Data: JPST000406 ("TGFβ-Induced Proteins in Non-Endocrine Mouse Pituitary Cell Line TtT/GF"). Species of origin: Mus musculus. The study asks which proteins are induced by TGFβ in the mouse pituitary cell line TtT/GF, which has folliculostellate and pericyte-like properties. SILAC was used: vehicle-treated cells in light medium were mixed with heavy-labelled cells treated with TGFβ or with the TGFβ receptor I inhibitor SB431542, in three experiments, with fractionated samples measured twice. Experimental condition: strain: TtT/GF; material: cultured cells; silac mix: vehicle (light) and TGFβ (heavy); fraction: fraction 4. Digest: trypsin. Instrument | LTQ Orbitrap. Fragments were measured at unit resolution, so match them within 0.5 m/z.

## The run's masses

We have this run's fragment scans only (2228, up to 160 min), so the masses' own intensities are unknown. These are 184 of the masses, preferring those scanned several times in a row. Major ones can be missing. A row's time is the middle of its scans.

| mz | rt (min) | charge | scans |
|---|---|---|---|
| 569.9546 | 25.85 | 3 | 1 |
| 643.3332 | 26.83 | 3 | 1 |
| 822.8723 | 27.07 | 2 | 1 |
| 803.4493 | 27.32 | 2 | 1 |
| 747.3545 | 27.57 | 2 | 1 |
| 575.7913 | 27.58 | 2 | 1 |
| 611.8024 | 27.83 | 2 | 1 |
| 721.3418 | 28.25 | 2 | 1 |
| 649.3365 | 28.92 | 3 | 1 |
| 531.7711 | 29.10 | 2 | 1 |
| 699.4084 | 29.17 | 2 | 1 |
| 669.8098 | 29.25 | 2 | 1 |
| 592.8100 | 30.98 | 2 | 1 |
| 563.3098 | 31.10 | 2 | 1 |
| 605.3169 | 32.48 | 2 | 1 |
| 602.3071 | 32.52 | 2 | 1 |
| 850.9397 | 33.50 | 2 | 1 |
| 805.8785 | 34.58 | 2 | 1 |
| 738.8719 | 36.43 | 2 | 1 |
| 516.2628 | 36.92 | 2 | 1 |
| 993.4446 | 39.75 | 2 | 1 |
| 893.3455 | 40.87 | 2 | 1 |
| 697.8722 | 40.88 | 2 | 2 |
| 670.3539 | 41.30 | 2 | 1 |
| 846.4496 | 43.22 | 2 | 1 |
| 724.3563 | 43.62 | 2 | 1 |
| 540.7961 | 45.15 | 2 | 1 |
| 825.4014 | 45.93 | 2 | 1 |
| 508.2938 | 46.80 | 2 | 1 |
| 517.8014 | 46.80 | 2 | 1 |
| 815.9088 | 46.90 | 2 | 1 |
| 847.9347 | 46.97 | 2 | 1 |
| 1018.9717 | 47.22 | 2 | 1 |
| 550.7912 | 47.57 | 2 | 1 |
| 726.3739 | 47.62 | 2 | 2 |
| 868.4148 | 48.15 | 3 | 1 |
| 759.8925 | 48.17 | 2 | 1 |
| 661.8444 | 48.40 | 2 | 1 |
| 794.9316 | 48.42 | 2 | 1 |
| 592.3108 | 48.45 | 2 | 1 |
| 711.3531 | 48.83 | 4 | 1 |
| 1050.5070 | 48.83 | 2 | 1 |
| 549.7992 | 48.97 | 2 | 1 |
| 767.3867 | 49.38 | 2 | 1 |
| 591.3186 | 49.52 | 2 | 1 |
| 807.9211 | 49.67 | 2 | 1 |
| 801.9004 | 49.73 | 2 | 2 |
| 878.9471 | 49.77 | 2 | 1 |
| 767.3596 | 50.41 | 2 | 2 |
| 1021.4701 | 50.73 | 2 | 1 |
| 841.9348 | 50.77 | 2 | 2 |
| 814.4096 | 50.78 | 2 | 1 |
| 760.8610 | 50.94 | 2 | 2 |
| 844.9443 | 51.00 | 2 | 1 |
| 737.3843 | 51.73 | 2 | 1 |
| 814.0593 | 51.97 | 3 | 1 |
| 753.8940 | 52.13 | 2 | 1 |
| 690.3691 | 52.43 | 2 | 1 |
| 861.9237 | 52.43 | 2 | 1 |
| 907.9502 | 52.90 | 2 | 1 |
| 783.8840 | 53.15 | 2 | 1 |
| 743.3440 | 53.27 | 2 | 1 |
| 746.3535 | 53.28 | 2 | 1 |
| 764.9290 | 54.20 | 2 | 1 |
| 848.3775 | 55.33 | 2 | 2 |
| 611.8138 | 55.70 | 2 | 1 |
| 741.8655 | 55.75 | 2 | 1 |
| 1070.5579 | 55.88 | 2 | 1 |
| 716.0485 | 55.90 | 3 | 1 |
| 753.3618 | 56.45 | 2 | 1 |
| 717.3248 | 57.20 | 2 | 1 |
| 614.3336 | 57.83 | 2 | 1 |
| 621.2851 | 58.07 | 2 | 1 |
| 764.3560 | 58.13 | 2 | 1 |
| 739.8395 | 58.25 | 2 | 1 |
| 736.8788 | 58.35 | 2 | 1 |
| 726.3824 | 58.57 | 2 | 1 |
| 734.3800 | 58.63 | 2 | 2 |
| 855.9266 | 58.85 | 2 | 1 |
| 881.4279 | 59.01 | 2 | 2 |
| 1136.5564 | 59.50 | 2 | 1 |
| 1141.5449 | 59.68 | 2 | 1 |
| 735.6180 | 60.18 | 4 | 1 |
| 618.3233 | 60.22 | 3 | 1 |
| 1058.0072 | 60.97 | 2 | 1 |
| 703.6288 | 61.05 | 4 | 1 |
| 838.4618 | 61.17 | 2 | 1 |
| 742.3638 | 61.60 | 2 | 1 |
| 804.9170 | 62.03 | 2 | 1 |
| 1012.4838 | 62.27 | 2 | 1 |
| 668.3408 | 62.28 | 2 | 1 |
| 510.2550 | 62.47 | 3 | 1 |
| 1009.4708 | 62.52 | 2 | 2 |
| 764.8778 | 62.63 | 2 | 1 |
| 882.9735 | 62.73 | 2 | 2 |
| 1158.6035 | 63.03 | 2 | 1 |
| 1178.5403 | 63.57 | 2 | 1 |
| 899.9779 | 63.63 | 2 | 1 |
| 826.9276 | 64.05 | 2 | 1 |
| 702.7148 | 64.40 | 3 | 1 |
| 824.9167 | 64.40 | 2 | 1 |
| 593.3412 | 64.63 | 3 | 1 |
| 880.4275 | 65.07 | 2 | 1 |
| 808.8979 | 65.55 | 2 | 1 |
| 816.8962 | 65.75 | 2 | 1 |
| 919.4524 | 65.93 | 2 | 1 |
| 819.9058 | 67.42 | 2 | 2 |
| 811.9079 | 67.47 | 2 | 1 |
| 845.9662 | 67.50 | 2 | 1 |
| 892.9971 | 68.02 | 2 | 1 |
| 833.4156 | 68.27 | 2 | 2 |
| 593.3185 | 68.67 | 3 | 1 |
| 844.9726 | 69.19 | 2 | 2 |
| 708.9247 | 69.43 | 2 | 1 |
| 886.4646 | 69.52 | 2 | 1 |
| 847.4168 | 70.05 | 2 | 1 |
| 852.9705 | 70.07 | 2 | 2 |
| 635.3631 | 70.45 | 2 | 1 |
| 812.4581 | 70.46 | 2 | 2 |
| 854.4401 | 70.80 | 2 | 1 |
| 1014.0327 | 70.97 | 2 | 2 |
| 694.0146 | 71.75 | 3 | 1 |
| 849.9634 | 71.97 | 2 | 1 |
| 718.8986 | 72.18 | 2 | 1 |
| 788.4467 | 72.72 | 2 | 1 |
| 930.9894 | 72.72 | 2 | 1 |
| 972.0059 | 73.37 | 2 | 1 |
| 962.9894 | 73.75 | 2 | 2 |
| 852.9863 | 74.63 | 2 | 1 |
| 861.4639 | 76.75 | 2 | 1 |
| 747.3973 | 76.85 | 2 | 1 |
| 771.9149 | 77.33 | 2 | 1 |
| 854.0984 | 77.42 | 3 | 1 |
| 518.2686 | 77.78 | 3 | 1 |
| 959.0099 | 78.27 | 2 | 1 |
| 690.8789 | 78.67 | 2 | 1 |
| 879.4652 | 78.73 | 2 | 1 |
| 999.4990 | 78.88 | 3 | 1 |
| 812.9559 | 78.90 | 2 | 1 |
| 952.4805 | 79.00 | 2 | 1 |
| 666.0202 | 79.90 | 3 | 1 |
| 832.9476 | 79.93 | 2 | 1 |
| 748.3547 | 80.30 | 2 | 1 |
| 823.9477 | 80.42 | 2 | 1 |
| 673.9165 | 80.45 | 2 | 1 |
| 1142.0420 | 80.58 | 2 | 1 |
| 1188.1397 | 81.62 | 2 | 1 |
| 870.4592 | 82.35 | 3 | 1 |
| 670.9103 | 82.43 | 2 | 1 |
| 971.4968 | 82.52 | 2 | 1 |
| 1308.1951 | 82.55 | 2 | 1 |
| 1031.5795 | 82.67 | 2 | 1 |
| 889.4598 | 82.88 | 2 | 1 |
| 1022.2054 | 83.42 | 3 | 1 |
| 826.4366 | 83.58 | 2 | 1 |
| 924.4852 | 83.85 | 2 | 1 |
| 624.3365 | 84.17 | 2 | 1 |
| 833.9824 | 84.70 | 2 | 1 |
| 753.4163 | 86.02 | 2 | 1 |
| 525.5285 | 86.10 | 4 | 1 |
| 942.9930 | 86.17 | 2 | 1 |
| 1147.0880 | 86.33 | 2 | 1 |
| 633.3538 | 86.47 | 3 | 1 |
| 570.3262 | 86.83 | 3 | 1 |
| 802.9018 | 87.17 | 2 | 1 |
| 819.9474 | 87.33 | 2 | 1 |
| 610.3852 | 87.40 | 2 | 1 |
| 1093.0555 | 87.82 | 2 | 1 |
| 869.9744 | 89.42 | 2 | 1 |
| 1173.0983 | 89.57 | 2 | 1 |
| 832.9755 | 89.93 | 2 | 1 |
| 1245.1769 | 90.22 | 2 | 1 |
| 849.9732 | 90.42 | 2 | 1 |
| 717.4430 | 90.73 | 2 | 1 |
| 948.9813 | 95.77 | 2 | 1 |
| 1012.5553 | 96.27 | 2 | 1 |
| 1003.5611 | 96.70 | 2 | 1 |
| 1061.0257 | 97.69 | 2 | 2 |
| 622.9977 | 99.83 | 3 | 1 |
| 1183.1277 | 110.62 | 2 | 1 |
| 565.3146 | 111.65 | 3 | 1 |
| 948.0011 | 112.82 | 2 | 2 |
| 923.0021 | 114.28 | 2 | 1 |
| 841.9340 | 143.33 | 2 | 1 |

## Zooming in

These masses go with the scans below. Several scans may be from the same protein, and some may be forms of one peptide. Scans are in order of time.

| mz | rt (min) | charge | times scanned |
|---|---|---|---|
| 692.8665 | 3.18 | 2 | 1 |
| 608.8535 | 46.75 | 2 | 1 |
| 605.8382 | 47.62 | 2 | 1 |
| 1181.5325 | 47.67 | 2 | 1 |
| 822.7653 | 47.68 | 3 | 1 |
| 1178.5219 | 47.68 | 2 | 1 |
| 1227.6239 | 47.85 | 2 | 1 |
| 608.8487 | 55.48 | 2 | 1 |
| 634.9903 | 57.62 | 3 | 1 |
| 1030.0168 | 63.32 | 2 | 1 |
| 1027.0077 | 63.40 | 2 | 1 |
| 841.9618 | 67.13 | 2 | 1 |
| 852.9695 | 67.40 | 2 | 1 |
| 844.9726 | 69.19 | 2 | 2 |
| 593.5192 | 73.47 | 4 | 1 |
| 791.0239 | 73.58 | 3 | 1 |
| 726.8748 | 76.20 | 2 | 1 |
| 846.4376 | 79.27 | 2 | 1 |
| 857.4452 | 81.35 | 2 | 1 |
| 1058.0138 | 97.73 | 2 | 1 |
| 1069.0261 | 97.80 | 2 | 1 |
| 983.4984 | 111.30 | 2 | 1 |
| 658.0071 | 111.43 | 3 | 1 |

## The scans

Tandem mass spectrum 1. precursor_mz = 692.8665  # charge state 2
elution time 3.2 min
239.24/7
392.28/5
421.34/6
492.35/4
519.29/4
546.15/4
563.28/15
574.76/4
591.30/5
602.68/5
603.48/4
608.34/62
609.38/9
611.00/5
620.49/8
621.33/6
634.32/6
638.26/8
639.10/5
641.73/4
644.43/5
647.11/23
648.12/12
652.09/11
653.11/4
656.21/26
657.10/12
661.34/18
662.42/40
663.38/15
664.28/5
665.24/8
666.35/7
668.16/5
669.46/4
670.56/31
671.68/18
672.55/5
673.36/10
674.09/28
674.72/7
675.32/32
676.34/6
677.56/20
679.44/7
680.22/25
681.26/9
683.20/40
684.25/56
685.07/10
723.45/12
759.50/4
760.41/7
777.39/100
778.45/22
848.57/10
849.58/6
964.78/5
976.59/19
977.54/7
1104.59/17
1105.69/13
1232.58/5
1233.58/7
Ions assigned: 608.34 y_5; 723.45 y_6; 421.34 b_3; 492.35 b_4; 563.28 b_5; 662.42 b_6; 777.39 b_7; 848.57 b_8; 976.59 b_9; 1104.59 b_10; 1232.58 b_11; 392.28 y_3-NH3; 519.29 y_4-H2O; 591.30 y_5-NH3; 644.43 b_6-H2O; 759.50 b_7-H2O; 760.41 b_7-NH3; 684.25 prec-H2O++; 609.38 y_5 isotope; 663.38 b_6 isotope; 778.45 b_7 isotope; 849.58 b_8 isotope; 977.54 b_9 isotope; 1105.69 b_10 isotope
Candidates:
  R[Label:13C(6)]EEAAVDAQQQK[Label:13C(6)] (confidence 99%)
Protein: Plectin (Plec, Q9QXS1)

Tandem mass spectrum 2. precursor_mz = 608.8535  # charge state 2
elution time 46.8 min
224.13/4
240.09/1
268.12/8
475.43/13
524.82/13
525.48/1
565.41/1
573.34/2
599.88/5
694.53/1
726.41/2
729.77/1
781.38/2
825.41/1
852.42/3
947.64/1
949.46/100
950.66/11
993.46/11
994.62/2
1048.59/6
Ions assigned: 224.13 y_2; 565.41 y_5; 781.38 y_7; 852.42 y_8; 949.46 y_9; 475.43 y_9++; 1048.59 y_10; 524.82 y_10++; 268.12 b_3; 993.46 b_10; 240.09 a_3; 599.88 prec-H2O++; 950.66 y_9 isotope; 994.62 b_10 isotope
Candidates:
  APVPASELLDAK[Label:13C(6)] (confidence 90%)
Protein: Plectin (Plec, Q9QXS1)

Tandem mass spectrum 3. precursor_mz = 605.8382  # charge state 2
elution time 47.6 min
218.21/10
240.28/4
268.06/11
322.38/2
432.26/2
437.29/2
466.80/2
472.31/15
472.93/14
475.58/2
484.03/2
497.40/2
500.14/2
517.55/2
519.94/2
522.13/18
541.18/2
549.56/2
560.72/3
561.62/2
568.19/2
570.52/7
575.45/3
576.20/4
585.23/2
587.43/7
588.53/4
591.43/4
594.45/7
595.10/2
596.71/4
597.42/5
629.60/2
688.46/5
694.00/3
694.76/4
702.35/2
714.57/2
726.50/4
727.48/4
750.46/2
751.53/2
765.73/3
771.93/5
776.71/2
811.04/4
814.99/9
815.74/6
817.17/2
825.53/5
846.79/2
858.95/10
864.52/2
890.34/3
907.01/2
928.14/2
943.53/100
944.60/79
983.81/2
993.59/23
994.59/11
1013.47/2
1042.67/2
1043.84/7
Compared with scan 2, this peptide measures about 6.03 Da lighter. The peaks in common include scan 2's b_3 and b_10. Moved by the same mass, divided by the ion's charge: scan 2's y_2 to 218.21, y_9 to 943.53, y_9++ to 472.31, y_10++ to 522.13.
Ions assigned: 218.21 y_2; 688.46 y_6; 943.53 y_9; 472.31 y_9++; 522.13 y_10++; 570.52 y_11++; 268.06 b_3; 993.59 b_10; 240.28 a_3; 994.59 b_10 isotope
Candidates:
  APVPASELLDAK (confidence 98%)
Protein: Plectin (Plec, Q9QXS1)

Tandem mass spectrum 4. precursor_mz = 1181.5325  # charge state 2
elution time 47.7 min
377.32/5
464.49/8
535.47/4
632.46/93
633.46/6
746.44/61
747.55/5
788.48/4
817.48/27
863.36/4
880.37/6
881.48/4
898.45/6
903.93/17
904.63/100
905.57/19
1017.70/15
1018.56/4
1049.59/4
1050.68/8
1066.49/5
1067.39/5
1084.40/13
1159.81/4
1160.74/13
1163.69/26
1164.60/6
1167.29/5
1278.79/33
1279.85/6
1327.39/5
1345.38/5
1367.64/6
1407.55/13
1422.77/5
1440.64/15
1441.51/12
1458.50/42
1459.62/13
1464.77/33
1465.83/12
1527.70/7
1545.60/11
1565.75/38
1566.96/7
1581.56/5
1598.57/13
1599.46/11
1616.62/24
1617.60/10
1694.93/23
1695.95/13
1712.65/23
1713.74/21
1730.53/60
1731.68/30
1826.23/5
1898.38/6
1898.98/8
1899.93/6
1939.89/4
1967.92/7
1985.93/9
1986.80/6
Ions assigned: 377.32 y_3; 464.49 y_4; 535.47 y_5; 632.46 y_6; 746.44 y_7; 817.48 y_8; 904.63 y_9; 1017.70 y_10; 1278.79 y_12; 1407.55 y_13; 1464.77 y_14; 1565.75 y_15; 1694.93 y_16; 1939.89 y_18; 1050.68 y_19++; 898.45 b_7; 1084.40 b_9; 1345.38 b_11; 1458.50 b_12; 1545.60 b_13; 1616.62 b_14; 1730.53 b_15; 1898.98 b_17; 1985.93 b_18; 1159.81 y_11-H2O; 1160.74 y_11-NH3; 880.37 b_7-H2O; 1066.49 b_9-H2O; 1067.39 b_9-NH3; 1167.29 b_10-H2O; 1327.39 b_11-H2O; 1440.64 b_12-H2O; 1527.70 b_13-H2O; 1598.57 b_14-H2O; 1712.65 b_15-H2O; 1967.92 b_18-H2O; 633.46 y_6 isotope; 747.55 y_7 isotope; 905.57 y_9 isotope; 1018.56 y_10 isotope; 1279.85 y_12 isotope; 1459.62 b_12 isotope; 1465.83 y_14 isotope; 1599.46 b_14-H2O isotope; 1617.60 b_14 isotope; 1695.95 y_16 isotope; 1731.68 b_15 isotope; 1899.93 b_17 isotope; 1986.80 b_18 isotope
Candidates:
  VYC[Carbamidomethyl]NMETGETC[Carbamidomethyl]ISANPASVPR[Label:13C(6)] (confidence 99%)
Protein: Collagen alpha-2(V) chain (Col5a2, Q3U962)

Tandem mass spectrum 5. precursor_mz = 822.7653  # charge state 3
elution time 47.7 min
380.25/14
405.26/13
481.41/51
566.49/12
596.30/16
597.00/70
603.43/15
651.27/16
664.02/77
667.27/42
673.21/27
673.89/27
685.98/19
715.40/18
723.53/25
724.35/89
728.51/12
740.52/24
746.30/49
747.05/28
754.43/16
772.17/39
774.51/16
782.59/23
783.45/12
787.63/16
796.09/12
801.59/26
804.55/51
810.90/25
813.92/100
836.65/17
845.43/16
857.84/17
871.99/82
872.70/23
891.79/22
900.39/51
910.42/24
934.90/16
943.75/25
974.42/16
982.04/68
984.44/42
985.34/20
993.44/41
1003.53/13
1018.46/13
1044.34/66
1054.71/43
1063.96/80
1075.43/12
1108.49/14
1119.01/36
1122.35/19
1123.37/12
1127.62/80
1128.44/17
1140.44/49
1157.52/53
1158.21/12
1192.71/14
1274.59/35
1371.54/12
Ions assigned: 380.25 y_3; 481.41 y_4; 724.35 y_7; 1192.71 y_11; 597.00 y_11++; 664.02 y_12++; 728.51 y_13++; 772.17 y_14++; 836.65 y_15++; 982.04 y_17++; 1063.96 y_18++; 1127.62 y_19++; 1140.44 b_9; 1274.59 b_10; 1371.54 b_11; 871.99 b_14++; 943.75 b_16++; 1044.34 b_18++; 1157.52 b_20++; 1122.35 b_9-H2O; 934.90 b_16-H2O++; 984.44 b_17-H2O++; 667.27 b_5 or y_6; 900.39 y_16++ or b_15++; 993.44 b_17++ or b_8-H2O; 1123.37 b_9-H2O isotope
Candidates:
  VLQYYQESEK[Label:13C(6)]PEELGSVTVQK[Label:13C(6)] (confidence 99%)
Protein: Mitochondrial carrier homolog 2 (Mtch2, Q791V5)

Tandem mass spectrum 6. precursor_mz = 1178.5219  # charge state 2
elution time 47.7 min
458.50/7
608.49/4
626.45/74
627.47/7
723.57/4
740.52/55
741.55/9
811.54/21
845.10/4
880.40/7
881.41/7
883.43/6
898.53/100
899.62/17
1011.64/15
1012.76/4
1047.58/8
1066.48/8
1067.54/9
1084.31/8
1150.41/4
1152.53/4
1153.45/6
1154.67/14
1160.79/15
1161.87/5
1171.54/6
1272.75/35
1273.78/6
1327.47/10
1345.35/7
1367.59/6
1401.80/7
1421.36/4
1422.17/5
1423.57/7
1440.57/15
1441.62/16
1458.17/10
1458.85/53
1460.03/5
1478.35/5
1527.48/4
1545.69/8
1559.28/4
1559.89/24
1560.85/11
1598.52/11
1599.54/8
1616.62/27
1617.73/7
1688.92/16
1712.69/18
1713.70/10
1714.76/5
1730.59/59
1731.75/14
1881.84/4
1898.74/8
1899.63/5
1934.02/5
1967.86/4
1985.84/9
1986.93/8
Against scan 4, the neutral mass is about 6.02 Da lighter. The peaks in common include that scan's b_9, b_13, b_14, b_15, b_17 and b_18. Shifted by that mass: scan 4's y_4 to 458.50, y_6 to 626.45, y_7 to 740.52, y_8 to 811.54, y_10 to 1011.64.
Ions assigned: 458.50 y_4; 626.45 y_6; 740.52 y_7; 811.54 y_8; 1011.64 y_10; 1171.54 y_11; 1272.75 y_12; 1401.80 y_13; 1458.85 y_14; 1559.89 y_15; 1688.92 y_16; 845.10 y_16++; 1934.02 y_18; 1047.58 y_19++; 1084.31 b_9; 1545.69 b_13; 1616.62 b_14; 1730.59 b_15; 1898.74 b_17; 1985.84 b_18; 608.49 y_6-H2O; 723.57 y_7-NH3; 1154.67 y_11-NH3; 880.40 b_7-H2O; 881.41 b_7-NH3; 1066.48 b_9-H2O; 1067.54 b_9-NH3; 1327.47 b_11-H2O; 1440.57 b_12-H2O; 1441.62 b_12-NH3; 1712.69 b_15-H2O; 1881.84 b_17-NH3; 1967.86 b_18-H2O; 898.53 y_9 or b_7; 627.47 y_6 isotope; 741.55 y_7 isotope; 1012.76 y_10 isotope; 1273.78 y_12 isotope; 1460.03 y_14 isotope; 1560.85 y_15 isotope; 1617.73 b_14 isotope; 1731.75 b_15 isotope; 1899.63 b_17 isotope; 1986.93 b_18 isotope
Candidates:
  VYC[Carbamidomethyl]NMETGETC[Carbamidomethyl]ISANPASVPR (confidence 99%)
Protein: Collagen alpha-2(V) chain (Col5a2, Q3U962)

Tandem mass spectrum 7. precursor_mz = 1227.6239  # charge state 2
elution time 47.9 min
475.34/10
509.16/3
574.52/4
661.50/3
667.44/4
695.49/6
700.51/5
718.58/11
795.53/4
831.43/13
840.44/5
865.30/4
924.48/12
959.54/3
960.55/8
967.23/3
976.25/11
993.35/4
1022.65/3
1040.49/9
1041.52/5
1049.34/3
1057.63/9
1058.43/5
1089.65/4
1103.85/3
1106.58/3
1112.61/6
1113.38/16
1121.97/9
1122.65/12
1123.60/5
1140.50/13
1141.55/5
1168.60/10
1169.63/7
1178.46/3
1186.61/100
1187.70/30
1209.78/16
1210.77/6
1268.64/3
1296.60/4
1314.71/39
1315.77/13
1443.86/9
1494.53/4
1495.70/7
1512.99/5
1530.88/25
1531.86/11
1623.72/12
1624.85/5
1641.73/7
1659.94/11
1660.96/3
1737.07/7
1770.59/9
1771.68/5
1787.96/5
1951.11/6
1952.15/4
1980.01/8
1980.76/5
Compared with scan 5, this peptide measures about 12.04 Da lighter. The peaks in common include that scan's b_9. Moved by the same mass, divided by the ion's charge: scan 5's y_17++ to 976.25, y_18++ to 1057.63, y_19++ to 1121.97.
Ions assigned: 475.34 y_4; 574.52 y_5; 661.50 y_6; 718.58 y_7; 831.43 y_8; 960.55 y_9; 1089.65 y_10; 1186.61 y_11; 1314.71 y_12; 1443.86 y_13; 1530.88 y_14; 1659.94 y_15; 1787.96 y_16; 1951.11 y_17; 976.25 y_17++; 1057.63 y_18++; 1121.97 y_19++; 667.44 b_5; 795.53 b_6; 924.48 b_7; 1140.50 b_9; 1268.64 b_10; 1623.72 b_13; 1980.01 b_17; 700.51 y_7-H2O; 1168.60 y_11-H2O; 993.35 b_8-H2O; 1122.65 b_9-H2O; 1141.55 b_9 isotope; 1187.70 y_11 isotope; 1315.77 y_12 isotope; 1531.86 y_14 isotope; 1624.85 b_13 isotope; 1660.96 y_15 isotope; 1952.15 y_17 isotope
Candidates:
  VLQYYQESEKPEELGSVTVQK (confidence 99%)
Protein: Mitochondrial carrier homolog 2 (Mtch2, Q791V5)

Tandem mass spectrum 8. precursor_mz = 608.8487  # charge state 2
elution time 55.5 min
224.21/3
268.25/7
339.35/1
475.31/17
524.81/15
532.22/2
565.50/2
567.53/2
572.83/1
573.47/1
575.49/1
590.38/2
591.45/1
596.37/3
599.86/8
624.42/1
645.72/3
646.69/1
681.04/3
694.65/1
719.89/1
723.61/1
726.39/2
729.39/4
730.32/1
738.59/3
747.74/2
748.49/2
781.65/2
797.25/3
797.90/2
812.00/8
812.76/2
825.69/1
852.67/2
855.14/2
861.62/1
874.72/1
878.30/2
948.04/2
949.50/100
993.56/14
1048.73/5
Same precursor as scan 2, but 9 min later. Shared peaks include scan 2's b_10, y_2, y_7, y_8, y_9, y_9++, y_10 and y_10++.
Ions assigned: 224.21 y_2; 781.65 y_7; 852.67 y_8; 949.50 y_9; 475.31 y_9++; 1048.73 y_10; 524.81 y_10++; 268.25 b_3; 993.56 b_10; 748.49 b_8-NH3; 599.86 prec-H2O++
Candidates:
  APVPASELLDAK[Label:13C(6)] (confidence 99%)
Protein: Plectin (Plec, Q9QXS1)

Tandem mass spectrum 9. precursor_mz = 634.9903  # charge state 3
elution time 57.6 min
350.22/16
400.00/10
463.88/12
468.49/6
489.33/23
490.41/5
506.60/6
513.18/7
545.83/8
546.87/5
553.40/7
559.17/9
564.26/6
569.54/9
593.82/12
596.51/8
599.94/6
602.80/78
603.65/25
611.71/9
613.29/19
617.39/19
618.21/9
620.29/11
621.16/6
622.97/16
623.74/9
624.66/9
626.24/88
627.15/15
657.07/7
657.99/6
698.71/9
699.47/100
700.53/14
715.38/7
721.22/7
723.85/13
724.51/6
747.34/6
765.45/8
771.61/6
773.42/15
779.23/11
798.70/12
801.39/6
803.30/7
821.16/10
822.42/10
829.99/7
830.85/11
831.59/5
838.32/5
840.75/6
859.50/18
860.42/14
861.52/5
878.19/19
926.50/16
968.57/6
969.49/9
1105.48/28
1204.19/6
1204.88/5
Ions assigned: 699.47 y_6; 350.22 y_6++; 400.00 y_7++; 926.50 y_8; 463.88 y_8++; 765.45 y_13++; 859.50 y_15++; 779.23 b_7; 878.19 b_8; 489.33 b_9++; 1105.48 b_10; 553.40 b_10++; 602.80 b_11++; 593.82 b_11-H2O++; 700.53 y_6 isotope
Candidates:
  NASTFEEVVQVPSAYQK[Label:13C(6)] (confidence 99%)
Protein: Src substrate cortactin (Cttn, Q60598)

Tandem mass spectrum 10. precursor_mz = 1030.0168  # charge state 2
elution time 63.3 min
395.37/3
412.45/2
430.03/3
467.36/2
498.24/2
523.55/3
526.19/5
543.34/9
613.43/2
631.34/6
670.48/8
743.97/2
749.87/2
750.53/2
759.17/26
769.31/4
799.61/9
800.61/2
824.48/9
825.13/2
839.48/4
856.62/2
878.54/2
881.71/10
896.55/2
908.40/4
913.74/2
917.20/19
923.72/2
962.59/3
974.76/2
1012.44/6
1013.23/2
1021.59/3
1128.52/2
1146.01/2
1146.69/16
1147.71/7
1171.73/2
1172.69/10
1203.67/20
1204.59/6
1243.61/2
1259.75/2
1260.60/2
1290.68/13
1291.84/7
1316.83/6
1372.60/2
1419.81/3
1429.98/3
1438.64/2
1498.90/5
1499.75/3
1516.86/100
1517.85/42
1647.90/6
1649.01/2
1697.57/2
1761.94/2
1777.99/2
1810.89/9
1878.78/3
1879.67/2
Ions assigned: 523.55 y_4; 670.48 y_5; 799.61 y_6; 962.59 y_7; 1146.69 y_9; 1203.67 y_10; 1290.68 y_11; 1419.81 y_12; 1516.86 y_13; 759.17 y_13++; 824.48 y_14++; 1761.94 y_15; 881.71 y_15++; 917.20 y_16++; 412.45 b_4; 543.34 b_5; 856.62 b_8; 1777.99 b_16; 1498.90 y_13-H2O; 839.48 b_8-NH3; 896.55 b_9-NH3; 1243.61 b_12-NH3; 800.61 y_6 isotope; 1147.71 y_9 isotope; 1204.59 y_10 isotope; 1291.84 y_11 isotope; 1517.85 y_13 isotope
Candidates:
  LIANMPESGPSYEFQLTR[Label:13C(6)] (confidence 99%)
Protein: ERO1-like protein alpha (Ero1a, Q8R180)

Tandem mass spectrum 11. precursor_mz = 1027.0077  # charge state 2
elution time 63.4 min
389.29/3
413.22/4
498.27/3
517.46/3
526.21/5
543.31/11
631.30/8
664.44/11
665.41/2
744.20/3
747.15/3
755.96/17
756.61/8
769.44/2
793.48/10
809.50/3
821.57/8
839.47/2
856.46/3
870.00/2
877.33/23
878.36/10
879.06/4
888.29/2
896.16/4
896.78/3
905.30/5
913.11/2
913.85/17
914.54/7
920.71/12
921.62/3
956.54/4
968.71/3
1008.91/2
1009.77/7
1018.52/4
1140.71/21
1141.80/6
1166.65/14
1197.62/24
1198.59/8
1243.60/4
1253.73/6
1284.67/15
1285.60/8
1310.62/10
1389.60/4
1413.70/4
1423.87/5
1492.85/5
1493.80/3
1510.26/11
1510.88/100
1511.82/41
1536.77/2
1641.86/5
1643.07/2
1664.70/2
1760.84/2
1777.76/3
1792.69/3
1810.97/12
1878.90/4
Against scan 10, this peptide measures about 6.02 Da lighter. Shared peaks include scan 10's b_5, b_8 and b_16. Moved by the same mass: that scan's y_4 to 517.46, y_5 to 664.44, y_6 to 793.48, y_7 to 956.54, y_9 to 1140.71.
Ions assigned: 389.29 y_3; 517.46 y_4; 664.44 y_5; 793.48 y_6; 956.54 y_7; 1140.71 y_9; 1197.62 y_10; 1284.67 y_11; 1413.70 y_12; 1510.88 y_13; 755.96 y_13++; 1641.86 y_14; 821.57 y_14++; 913.85 y_16++; 543.31 b_5; 769.44 b_7; 856.46 b_8; 1389.60 b_13; 1536.77 b_14; 1664.70 b_15; 1777.76 b_16; 1878.90 b_17; 1492.85 y_13-H2O; 526.21 b_5-NH3; 839.47 b_8-NH3; 1243.60 b_12-NH3; 1760.84 b_16-NH3; 665.41 y_5 isotope; 1141.80 y_9 isotope; 1198.59 y_10 isotope; 1285.60 y_11 isotope; 1511.82 y_13 isotope
Candidates:
  LIANMPESGPSYEFQLTR (confidence 99%)
Protein: ERO1-like protein alpha (Ero1a, Q8R180)

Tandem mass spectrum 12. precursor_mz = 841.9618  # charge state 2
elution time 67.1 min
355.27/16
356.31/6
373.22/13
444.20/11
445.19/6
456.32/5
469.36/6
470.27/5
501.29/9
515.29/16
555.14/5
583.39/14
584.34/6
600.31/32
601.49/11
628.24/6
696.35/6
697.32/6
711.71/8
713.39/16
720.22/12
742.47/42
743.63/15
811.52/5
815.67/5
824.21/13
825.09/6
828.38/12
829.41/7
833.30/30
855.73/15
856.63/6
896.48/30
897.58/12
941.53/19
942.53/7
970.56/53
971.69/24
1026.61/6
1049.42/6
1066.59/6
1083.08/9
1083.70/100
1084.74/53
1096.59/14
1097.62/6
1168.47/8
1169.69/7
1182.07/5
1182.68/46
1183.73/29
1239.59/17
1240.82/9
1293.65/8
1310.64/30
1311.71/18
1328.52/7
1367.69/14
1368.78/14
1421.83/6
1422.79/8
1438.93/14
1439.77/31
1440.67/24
Ions assigned: 444.20 y_4; 515.29 y_5; 628.24 y_6; 742.47 y_7; 970.56 y_9; 1083.70 y_10; 1182.68 y_11; 1367.69 y_13; 1438.93 y_14; 720.22 y_14++; 501.29 b_5; 600.31 b_6; 713.39 b_7; 828.38 b_8; 941.53 b_9; 1239.59 b_12; 1439.77 b_14; 1066.59 y_10-NH3; 583.39 b_6-NH3; 696.35 b_7-NH3; 811.52 b_8-NH3; 1293.65 b_13-NH3; 1422.79 b_14-NH3; 355.27 b_4-H2O or y_3-H2O; 373.22 y_3 or b_4; 1310.64 y_12 or b_13; 833.30 prec-H2O++; 584.34 b_6-NH3 isotope; 601.49 b_6 isotope; 743.63 y_7 isotope; 829.41 b_8 isotope; 942.53 b_9 isotope; 971.69 y_9 isotope; 1084.74 y_10 isotope; 1183.73 y_11 isotope; 1368.78 y_13 isotope; 1440.67 b_14 isotope
Candidates:
  MIAGQVLDINLAAEPK (confidence 99%)
Protein: Heterogeneous nuclear ribonucleoproteins C1/C2 (Hnrnpc, Q9Z204)

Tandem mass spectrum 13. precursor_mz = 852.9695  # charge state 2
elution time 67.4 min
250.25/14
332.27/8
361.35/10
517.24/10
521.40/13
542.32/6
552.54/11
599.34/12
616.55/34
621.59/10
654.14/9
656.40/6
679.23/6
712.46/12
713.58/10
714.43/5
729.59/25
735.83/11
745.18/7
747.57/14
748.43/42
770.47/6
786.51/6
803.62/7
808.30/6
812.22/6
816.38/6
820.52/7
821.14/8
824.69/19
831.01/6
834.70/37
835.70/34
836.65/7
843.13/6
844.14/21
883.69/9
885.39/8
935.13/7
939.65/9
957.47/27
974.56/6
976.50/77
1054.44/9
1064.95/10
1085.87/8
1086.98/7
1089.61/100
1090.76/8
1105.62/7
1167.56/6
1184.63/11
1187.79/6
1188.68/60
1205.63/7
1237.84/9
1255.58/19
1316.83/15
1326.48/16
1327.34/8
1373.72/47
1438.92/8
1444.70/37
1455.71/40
Ions assigned: 250.25 y_2; 521.40 y_5; 748.43 y_7; 976.50 y_9; 1089.61 y_10; 1188.68 y_11; 1316.83 y_12; 1373.72 y_13; 1444.70 y_14; 332.27 b_3; 517.24 b_5; 616.55 b_6; 729.59 b_7; 957.47 b_9; 1184.63 b_11; 1255.58 b_12; 1326.48 b_13; 1455.71 b_14; 770.47 y_15-H2O++; 599.34 b_6-NH3; 712.46 b_7-NH3; 939.65 b_9-H2O; 1054.44 b_10-NH3; 1167.56 b_11-NH3; 1237.84 b_12-H2O; 816.38 a_8; 361.35 a_4 or y_3-H2O; 844.14 prec-H2O++; 1090.76 y_10 isotope; 1327.34 b_13 isotope
Candidates:
  M[Oxidation]IAGQVLDINLAAEPK[Label:13C(6)] (confidence 99%)
Protein: Heterogeneous nuclear ribonucleoproteins C1/C2 (Hnrnpc, Q9Z204)

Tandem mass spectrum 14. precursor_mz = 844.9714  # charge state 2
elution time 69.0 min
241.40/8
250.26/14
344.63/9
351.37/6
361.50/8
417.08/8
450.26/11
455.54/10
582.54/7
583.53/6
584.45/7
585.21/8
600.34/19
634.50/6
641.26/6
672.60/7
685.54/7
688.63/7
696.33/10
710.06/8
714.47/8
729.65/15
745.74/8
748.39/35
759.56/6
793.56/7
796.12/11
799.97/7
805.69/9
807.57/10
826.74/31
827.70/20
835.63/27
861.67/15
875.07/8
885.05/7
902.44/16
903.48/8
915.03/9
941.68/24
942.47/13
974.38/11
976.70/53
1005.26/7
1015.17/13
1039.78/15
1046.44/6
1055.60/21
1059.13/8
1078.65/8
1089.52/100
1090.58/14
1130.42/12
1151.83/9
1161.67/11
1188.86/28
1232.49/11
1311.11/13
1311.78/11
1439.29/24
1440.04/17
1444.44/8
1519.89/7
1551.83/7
Compared with scan 12, the neutral mass is about 6.02 Da heavier. Recurring here: that scan's b_6, b_9 and b_14. Moved by the same mass: scan 12's y_4 to 450.26, y_6 to 634.50, y_7 to 748.39, y_9 to 976.70, y_10 to 1089.52.
Ions assigned: 250.26 y_2; 450.26 y_4; 634.50 y_6; 748.39 y_7; 861.67 y_8; 976.70 y_9; 1089.52 y_10; 1188.86 y_11; 600.34 b_6; 941.68 b_9; 1055.60 b_10; 1440.04 b_14; 361.50 y_3-H2O; 582.54 b_6-H2O; 696.33 b_7-NH3; 1151.83 b_11-NH3; 1519.89 b_15-NH3; 685.54 a_7; 1090.58 y_10 isotope
Candidates:
  MIAGQVLDINLAAEPK[Label:13C(6)] (confidence 99%)
Protein: Heterogeneous nuclear ribonucleoproteins C1/C2 (Hnrnpc, Q9Z204)

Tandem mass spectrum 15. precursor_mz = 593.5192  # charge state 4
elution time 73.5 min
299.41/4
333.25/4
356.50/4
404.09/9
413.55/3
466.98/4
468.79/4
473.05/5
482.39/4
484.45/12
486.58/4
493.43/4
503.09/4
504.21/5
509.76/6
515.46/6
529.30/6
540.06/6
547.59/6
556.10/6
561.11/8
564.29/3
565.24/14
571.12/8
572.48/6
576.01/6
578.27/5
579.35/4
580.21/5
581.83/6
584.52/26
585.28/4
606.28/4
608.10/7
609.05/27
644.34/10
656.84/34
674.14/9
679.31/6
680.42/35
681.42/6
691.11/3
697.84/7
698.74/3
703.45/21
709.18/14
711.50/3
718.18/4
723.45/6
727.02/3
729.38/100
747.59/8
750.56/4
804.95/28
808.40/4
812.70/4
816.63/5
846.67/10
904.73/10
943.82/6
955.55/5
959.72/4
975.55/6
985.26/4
Ions assigned: 565.24 y_9++; 609.05 y_10++; 644.34 y_11++; 709.18 y_12++; 656.84 y_16+++; 680.42 y_17+++; 729.38 y_18+++; 333.25 b_3; 404.09 b_4; 564.29 b_5; 904.73 y_15++ or b_16-H2O++
Candidates:
  NAFAC[Carbamidomethyl]FDEEASGFIHEDHLR[Label:13C(6)] (confidence 99%)
Protein: Myosin regulatory light polypeptide 9 (Myl9, Q9CQ19)

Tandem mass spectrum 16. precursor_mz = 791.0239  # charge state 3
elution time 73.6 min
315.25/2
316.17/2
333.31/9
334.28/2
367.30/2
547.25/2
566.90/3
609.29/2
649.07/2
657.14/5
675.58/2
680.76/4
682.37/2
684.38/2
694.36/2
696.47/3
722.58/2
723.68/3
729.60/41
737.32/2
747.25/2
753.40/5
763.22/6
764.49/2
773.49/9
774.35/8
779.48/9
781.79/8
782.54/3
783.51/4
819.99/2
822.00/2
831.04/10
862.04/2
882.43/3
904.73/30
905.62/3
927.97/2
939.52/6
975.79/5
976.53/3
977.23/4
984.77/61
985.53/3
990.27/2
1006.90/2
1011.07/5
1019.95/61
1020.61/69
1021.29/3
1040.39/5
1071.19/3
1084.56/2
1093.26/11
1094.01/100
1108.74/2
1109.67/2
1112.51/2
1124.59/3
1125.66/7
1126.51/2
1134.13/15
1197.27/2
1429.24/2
Ions assigned: 773.49 y_13++; 831.04 y_14++; 984.77 y_16++; 1019.95 y_17++; 1093.26 y_18++; 729.60 y_18+++; 333.31 b_3; 315.25 b_3-H2O; 316.17 b_3-NH3; 547.25 b_5-NH3; 904.73 y_15++ or b_16-H2O++
Candidates:
  NAFAC[Carbamidomethyl]FDEEASGFIHEDHLR[Label:13C(6)] (confidence 90%)
Protein: Myosin regulatory light polypeptide 9 (Myl9, Q9CQ19)

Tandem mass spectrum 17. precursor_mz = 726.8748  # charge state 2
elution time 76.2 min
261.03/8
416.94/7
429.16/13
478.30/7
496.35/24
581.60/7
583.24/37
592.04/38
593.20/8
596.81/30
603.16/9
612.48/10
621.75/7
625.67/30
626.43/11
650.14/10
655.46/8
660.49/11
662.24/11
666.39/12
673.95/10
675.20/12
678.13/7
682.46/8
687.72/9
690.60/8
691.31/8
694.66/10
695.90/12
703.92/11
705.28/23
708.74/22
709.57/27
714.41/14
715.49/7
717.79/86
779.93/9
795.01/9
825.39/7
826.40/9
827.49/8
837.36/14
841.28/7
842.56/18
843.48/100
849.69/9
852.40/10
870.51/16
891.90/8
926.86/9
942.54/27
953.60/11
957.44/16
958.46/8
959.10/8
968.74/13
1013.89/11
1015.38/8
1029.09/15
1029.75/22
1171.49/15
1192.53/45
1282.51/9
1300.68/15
Ions assigned: 496.35 y_4; 583.24 y_5; 843.48 y_7; 942.54 y_8; 1029.75 y_9; 1192.53 y_10; 596.81 y_10++; 261.03 b_2; 870.51 b_7; 957.44 b_8; 1171.49 b_10; 1300.68 b_11; 478.30 y_4-H2O; 825.39 y_7-H2O; 826.40 y_7-NH3; 852.40 b_7-H2O; 1282.51 b_11-H2O; 717.79 prec-H2O++; 958.46 b_8 isotope
Candidates:
  LFYSVLM[Oxidation]SDVEK[Label:13C(6)] (confidence 99%)
Protein: NADP-dependent malic enzyme (Me1, P06801)

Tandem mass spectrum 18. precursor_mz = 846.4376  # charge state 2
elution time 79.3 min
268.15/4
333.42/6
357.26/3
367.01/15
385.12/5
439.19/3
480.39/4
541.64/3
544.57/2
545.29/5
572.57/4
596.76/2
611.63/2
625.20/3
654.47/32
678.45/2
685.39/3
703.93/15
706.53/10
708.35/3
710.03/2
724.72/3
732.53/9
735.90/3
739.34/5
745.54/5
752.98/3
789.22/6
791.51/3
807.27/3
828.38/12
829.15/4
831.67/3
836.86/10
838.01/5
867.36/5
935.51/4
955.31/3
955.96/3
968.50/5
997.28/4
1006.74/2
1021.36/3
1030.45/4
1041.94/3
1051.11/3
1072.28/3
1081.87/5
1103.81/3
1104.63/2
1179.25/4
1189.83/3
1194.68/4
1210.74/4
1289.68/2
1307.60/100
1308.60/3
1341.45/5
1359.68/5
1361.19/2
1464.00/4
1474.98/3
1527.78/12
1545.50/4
Ions assigned: 480.39 y_4; 739.34 y_6; 867.36 y_7; 968.50 y_8; 1210.74 y_10; 1307.60 y_11; 654.47 y_11++; 703.93 y_12++; 385.12 b_4; 1359.68 b_12; 1289.68 y_11-H2O; 268.15 b_3-H2O; 367.01 b_4-H2O; 706.53 b_7-H2O; 935.51 b_9-H2O; 1194.68 b_11-H2O; 1527.78 b_14-H2O; 357.26 a_4; 1308.60 y_11 isotope
Candidates:
  ALTVPELTQQMFDAK (confidence 99%)
Protein: Tubulin beta-4B chain (Tubb4b, P68372) (or a close relative)

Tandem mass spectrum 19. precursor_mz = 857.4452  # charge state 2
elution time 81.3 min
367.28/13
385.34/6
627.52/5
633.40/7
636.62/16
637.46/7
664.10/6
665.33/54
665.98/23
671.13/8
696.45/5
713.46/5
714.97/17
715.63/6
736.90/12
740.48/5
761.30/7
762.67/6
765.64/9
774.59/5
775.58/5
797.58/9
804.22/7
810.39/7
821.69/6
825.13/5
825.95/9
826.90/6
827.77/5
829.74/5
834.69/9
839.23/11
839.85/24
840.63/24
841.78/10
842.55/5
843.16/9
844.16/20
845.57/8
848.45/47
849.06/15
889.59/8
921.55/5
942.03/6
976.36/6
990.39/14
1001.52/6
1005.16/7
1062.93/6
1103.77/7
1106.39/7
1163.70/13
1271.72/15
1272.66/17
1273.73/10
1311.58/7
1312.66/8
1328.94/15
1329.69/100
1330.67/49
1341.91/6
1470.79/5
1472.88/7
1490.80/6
Compared with scan 18, this peptide measures about 22.02 Da heavier. The peaks in common include that scan's b_4. Shifted by that mass, divided by the ion's charge: scan 18's y_6 to 761.30, y_7 to 889.59, y_8 to 990.39, y_11 to 1329.69, y_11++ to 665.33.
Ions assigned: 633.40 y_5; 761.30 y_6; 889.59 y_7; 990.39 y_8; 1329.69 y_11; 665.33 y_11++; 714.97 y_12++; 765.64 y_13++; 385.34 b_4; 1490.80 b_13; 1311.58 y_11-H2O; 1312.66 y_11-NH3; 367.28 b_4-H2O; 1472.88 b_13-H2O; 696.45 a_7; 848.45 prec-H2O++; 1330.67 y_11 isotope
Candidates:
  ALTVPELTQQM[Oxidation]FDAK[Label:13C(6)] (confidence 99%)
Protein: Tubulin beta-4B chain (Tubb4b, P68372) (or a close relative)

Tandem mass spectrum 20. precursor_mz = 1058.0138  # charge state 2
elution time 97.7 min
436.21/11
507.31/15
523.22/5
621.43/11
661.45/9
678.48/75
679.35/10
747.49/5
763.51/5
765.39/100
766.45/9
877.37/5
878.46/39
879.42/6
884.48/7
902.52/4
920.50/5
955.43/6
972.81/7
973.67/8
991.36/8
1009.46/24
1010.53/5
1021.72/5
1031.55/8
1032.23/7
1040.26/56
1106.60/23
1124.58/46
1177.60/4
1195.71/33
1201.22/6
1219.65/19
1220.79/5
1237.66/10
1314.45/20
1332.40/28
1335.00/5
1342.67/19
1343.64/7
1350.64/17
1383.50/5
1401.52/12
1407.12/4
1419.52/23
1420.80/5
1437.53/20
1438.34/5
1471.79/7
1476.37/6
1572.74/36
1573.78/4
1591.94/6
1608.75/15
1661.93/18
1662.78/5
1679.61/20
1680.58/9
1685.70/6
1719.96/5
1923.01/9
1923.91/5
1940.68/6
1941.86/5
Ions assigned: 436.21 y_4; 507.31 y_5; 621.43 y_6; 678.48 y_7; 765.39 y_8; 878.46 y_9; 1009.46 y_10; 1124.58 y_11; 1195.71 y_12; 1342.67 y_13; 1471.79 y_14; 1572.74 y_15; 1685.70 y_16; 920.50 b_9; 1106.60 b_11; 1237.66 b_12; 1350.64 b_13; 1608.75 b_16; 747.49 y_8-H2O; 1177.60 y_12-H2O; 902.52 b_9-H2O; 973.67 b_10-H2O; 1219.65 b_12-H2O; 1661.93 b_17-H2O; 1719.96 b_18-NH3; 1923.01 b_20-H2O; 679.35 y_7 isotope; 766.45 y_8 isotope; 879.42 y_9 isotope; 1010.53 y_10 isotope; 1220.79 b_12-H2O isotope; 1343.64 y_13 isotope; 1573.78 y_15 isotope
Candidates:
  AGTLSITEFADMLSGNAGGFR (confidence 99%)
Protein: Plectin (Plec, Q9QXS1)

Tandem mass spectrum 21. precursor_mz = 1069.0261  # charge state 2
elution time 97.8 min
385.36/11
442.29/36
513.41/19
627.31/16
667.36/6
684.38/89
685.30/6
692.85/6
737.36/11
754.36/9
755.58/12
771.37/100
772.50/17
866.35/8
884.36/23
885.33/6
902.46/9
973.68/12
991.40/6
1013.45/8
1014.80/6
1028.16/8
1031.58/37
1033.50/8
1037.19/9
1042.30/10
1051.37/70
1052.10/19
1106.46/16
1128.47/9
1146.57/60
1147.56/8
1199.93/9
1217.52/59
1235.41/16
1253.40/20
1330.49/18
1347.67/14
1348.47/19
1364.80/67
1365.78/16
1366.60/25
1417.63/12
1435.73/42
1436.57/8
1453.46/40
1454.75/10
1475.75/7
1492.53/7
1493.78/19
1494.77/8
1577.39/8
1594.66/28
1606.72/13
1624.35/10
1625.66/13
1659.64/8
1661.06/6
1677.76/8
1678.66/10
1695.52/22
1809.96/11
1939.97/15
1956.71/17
Compared with scan 20, the neutral mass is about 22.02 Da heavier. Shared peaks include that scan's b_11. Shifted by that mass: scan 20's y_10 to 1031.58, y_11 to 1146.57, y_12 to 1217.52, y_13 to 1364.80, y_14 to 1493.78.
Ions assigned: 385.36 y_3; 442.29 y_4; 513.41 y_5; 627.31 y_6; 684.38 y_7; 771.37 y_8; 884.36 y_9; 1031.58 y_10; 1146.57 y_11; 1217.52 y_12; 1364.80 y_13; 1493.78 y_14; 1594.66 y_15; 1033.50 y_20++; 991.40 b_10; 1106.46 b_11; 1253.40 b_12; 1366.60 b_13; 1453.46 b_14; 1695.52 b_17; 1809.96 b_19; 1956.71 b_20; 667.36 y_7-NH3; 754.36 y_8-NH3; 866.35 y_9-H2O; 1013.45 y_10-H2O; 1128.47 y_11-H2O; 1347.67 y_13-NH3; 1475.75 y_14-H2O; 902.46 b_9-H2O; 1235.41 b_12-H2O; 1348.47 b_13-H2O; 1435.73 b_14-H2O; 1492.53 b_15-H2O; 1606.72 b_16-H2O; 1677.76 b_17-H2O; 1678.66 b_17-NH3; 1939.97 b_20-NH3; 685.30 y_7 isotope; 772.50 y_8 isotope; 885.33 y_9 isotope; 1147.56 y_11 isotope; 1365.78 y_13 isotope; 1436.57 b_14-H2O isotope; 1494.77 y_14 isotope
Candidates:
  AGTLSITEFADM[Oxidation]LSGNAGGFR[Label:13C(6)] (confidence 99%)
Protein: Plectin (Plec, Q9QXS1)

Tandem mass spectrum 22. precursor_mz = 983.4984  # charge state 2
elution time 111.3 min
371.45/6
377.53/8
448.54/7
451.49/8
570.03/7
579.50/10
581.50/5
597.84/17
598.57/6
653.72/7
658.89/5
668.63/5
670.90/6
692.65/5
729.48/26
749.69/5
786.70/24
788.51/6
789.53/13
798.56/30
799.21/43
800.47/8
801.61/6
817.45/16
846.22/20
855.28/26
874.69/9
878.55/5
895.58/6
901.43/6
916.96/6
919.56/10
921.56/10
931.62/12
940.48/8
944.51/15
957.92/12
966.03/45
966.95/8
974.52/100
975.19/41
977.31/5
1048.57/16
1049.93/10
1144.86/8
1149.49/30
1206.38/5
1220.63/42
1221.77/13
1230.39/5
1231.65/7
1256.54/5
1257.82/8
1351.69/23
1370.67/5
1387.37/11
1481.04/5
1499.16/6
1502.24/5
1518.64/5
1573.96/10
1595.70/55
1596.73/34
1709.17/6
Ions assigned: 919.56 y_8; 1048.57 y_9; 1149.49 y_10; 1220.63 y_11; 1351.69 y_12; 1595.70 y_14; 798.56 y_14++; 855.28 y_15++; 817.45 b_7; 1518.64 b_13; 788.51 y_7-NH3; 846.22 y_15-H2O++; 800.47 b_7-NH3; 901.43 b_8-NH3; 1256.54 b_11-H2O; 1370.67 b_12-NH3; 789.53 y_14-H2O++ or a_7; 974.52 prec-H2O++; 1221.77 y_11 isotope; 1596.73 y_14 isotope
Candidates:
  QELPFMATENIIMAMVK (confidence 99%)
Protein: Adenylosuccinate lyase (Adsl, P54822)

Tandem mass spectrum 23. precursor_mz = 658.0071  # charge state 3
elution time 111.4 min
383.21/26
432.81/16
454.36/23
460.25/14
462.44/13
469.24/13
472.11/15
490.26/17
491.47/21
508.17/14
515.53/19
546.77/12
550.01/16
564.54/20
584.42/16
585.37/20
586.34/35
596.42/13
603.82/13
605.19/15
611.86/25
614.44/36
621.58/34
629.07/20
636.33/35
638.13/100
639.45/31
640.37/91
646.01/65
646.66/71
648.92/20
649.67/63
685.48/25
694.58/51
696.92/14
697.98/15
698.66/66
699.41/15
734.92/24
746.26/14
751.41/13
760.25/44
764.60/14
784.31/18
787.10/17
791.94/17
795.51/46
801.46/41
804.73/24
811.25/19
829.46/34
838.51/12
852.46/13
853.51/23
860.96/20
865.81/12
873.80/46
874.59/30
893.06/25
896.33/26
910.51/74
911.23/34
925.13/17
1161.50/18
Ions assigned: 383.21 y_3; 454.36 y_4; 585.37 y_5; 698.66 y_6; 801.46 y_14++; 746.26 b_6; 1161.50 b_10; 638.13 b_11++; 694.58 b_12++; 760.25 b_13++; 795.51 b_14++; 860.96 b_15++; 910.51 b_16++; 685.48 b_12-H2O++
Candidates:
  QELPFMATENIIMAMVK[Label:13C(6)] (confidence 90%)
Protein: Adenylosuccinate lyase (Adsl, P54822)

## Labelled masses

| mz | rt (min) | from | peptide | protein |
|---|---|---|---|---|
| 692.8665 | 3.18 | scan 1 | R[Label:13C(6)]EEAAVDAQQQK[Label:13C(6)] | Plec |
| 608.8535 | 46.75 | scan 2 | APVPASELLDAK[Label:13C(6)] | Plec |
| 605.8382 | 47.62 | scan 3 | APVPASELLDAK | Plec |
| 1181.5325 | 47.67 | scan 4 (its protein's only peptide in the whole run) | VYC[Carbamidomethyl]NMETGETC[Carbamidomethyl]ISANPASVPR[Label:13C(6)] | Col5a2 (rests on one peptide) |
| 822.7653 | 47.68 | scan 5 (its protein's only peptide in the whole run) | VLQYYQESEK[Label:13C(6)]PEELGSVTVQK[Label:13C(6)] | Mtch2 (rests on one peptide) |
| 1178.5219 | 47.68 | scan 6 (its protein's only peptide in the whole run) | VYC[Carbamidomethyl]NMETGETC[Carbamidomethyl]ISANPASVPR | Col5a2 (rests on one peptide) |
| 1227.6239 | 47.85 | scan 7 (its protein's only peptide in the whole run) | VLQYYQESEKPEELGSVTVQK | Mtch2 (rests on one peptide) |
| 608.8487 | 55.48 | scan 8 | APVPASELLDAK[Label:13C(6)] | Plec |
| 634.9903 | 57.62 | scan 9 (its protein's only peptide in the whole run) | NASTFEEVVQVPSAYQK[Label:13C(6)] | Cttn (rests on one peptide) |
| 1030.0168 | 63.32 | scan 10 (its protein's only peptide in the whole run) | LIANMPESGPSYEFQLTR[Label:13C(6)] | Ero1a (rests on one peptide) |
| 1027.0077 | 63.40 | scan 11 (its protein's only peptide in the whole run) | LIANMPESGPSYEFQLTR | Ero1a (rests on one peptide) |
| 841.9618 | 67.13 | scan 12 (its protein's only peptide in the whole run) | MIAGQVLDINLAAEPK | Hnrnpc (rests on one peptide) |
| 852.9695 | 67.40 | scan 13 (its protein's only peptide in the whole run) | M[Oxidation]IAGQVLDINLAAEPK[Label:13C(6)] | Hnrnpc (rests on one peptide) |
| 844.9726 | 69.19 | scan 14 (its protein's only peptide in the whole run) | MIAGQVLDINLAAEPK[Label:13C(6)] | Hnrnpc (rests on one peptide) |
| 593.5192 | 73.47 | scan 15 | NAFAC[Carbamidomethyl]FDEEASGFIHEDHLR[Label:13C(6)] | Myl9 |
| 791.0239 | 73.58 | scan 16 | NAFAC[Carbamidomethyl]FDEEASGFIHEDHLR[Label:13C(6)] | Myl9 |
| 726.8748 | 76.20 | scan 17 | LFYSVLM[Oxidation]SDVEK[Label:13C(6)] | Me1 |
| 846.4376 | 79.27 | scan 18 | ALTVPELTQQMFDAK | Tubb4b (or a close relative) |
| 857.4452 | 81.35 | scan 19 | ALTVPELTQQM[Oxidation]FDAK[Label:13C(6)] | Tubb4b (or a close relative) |
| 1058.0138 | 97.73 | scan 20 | AGTLSITEFADMLSGNAGGFR | Plec |
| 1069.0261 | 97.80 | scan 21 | AGTLSITEFADM[Oxidation]LSGNAGGFR[Label:13C(6)] | Plec |
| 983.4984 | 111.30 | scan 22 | QELPFMATENIIMAMVK | Adsl |
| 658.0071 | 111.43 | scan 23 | QELPFMATENIIMAMVK[Label:13C(6)] | Adsl |

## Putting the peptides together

- Scans 1, 2, 3, 8, 20 and 21: 3 peptides of Plectin (Plec, Q9QXS1). These scans cover residues 1549-1560, 3454-3465 and 4368-4388 of its 4691 residues.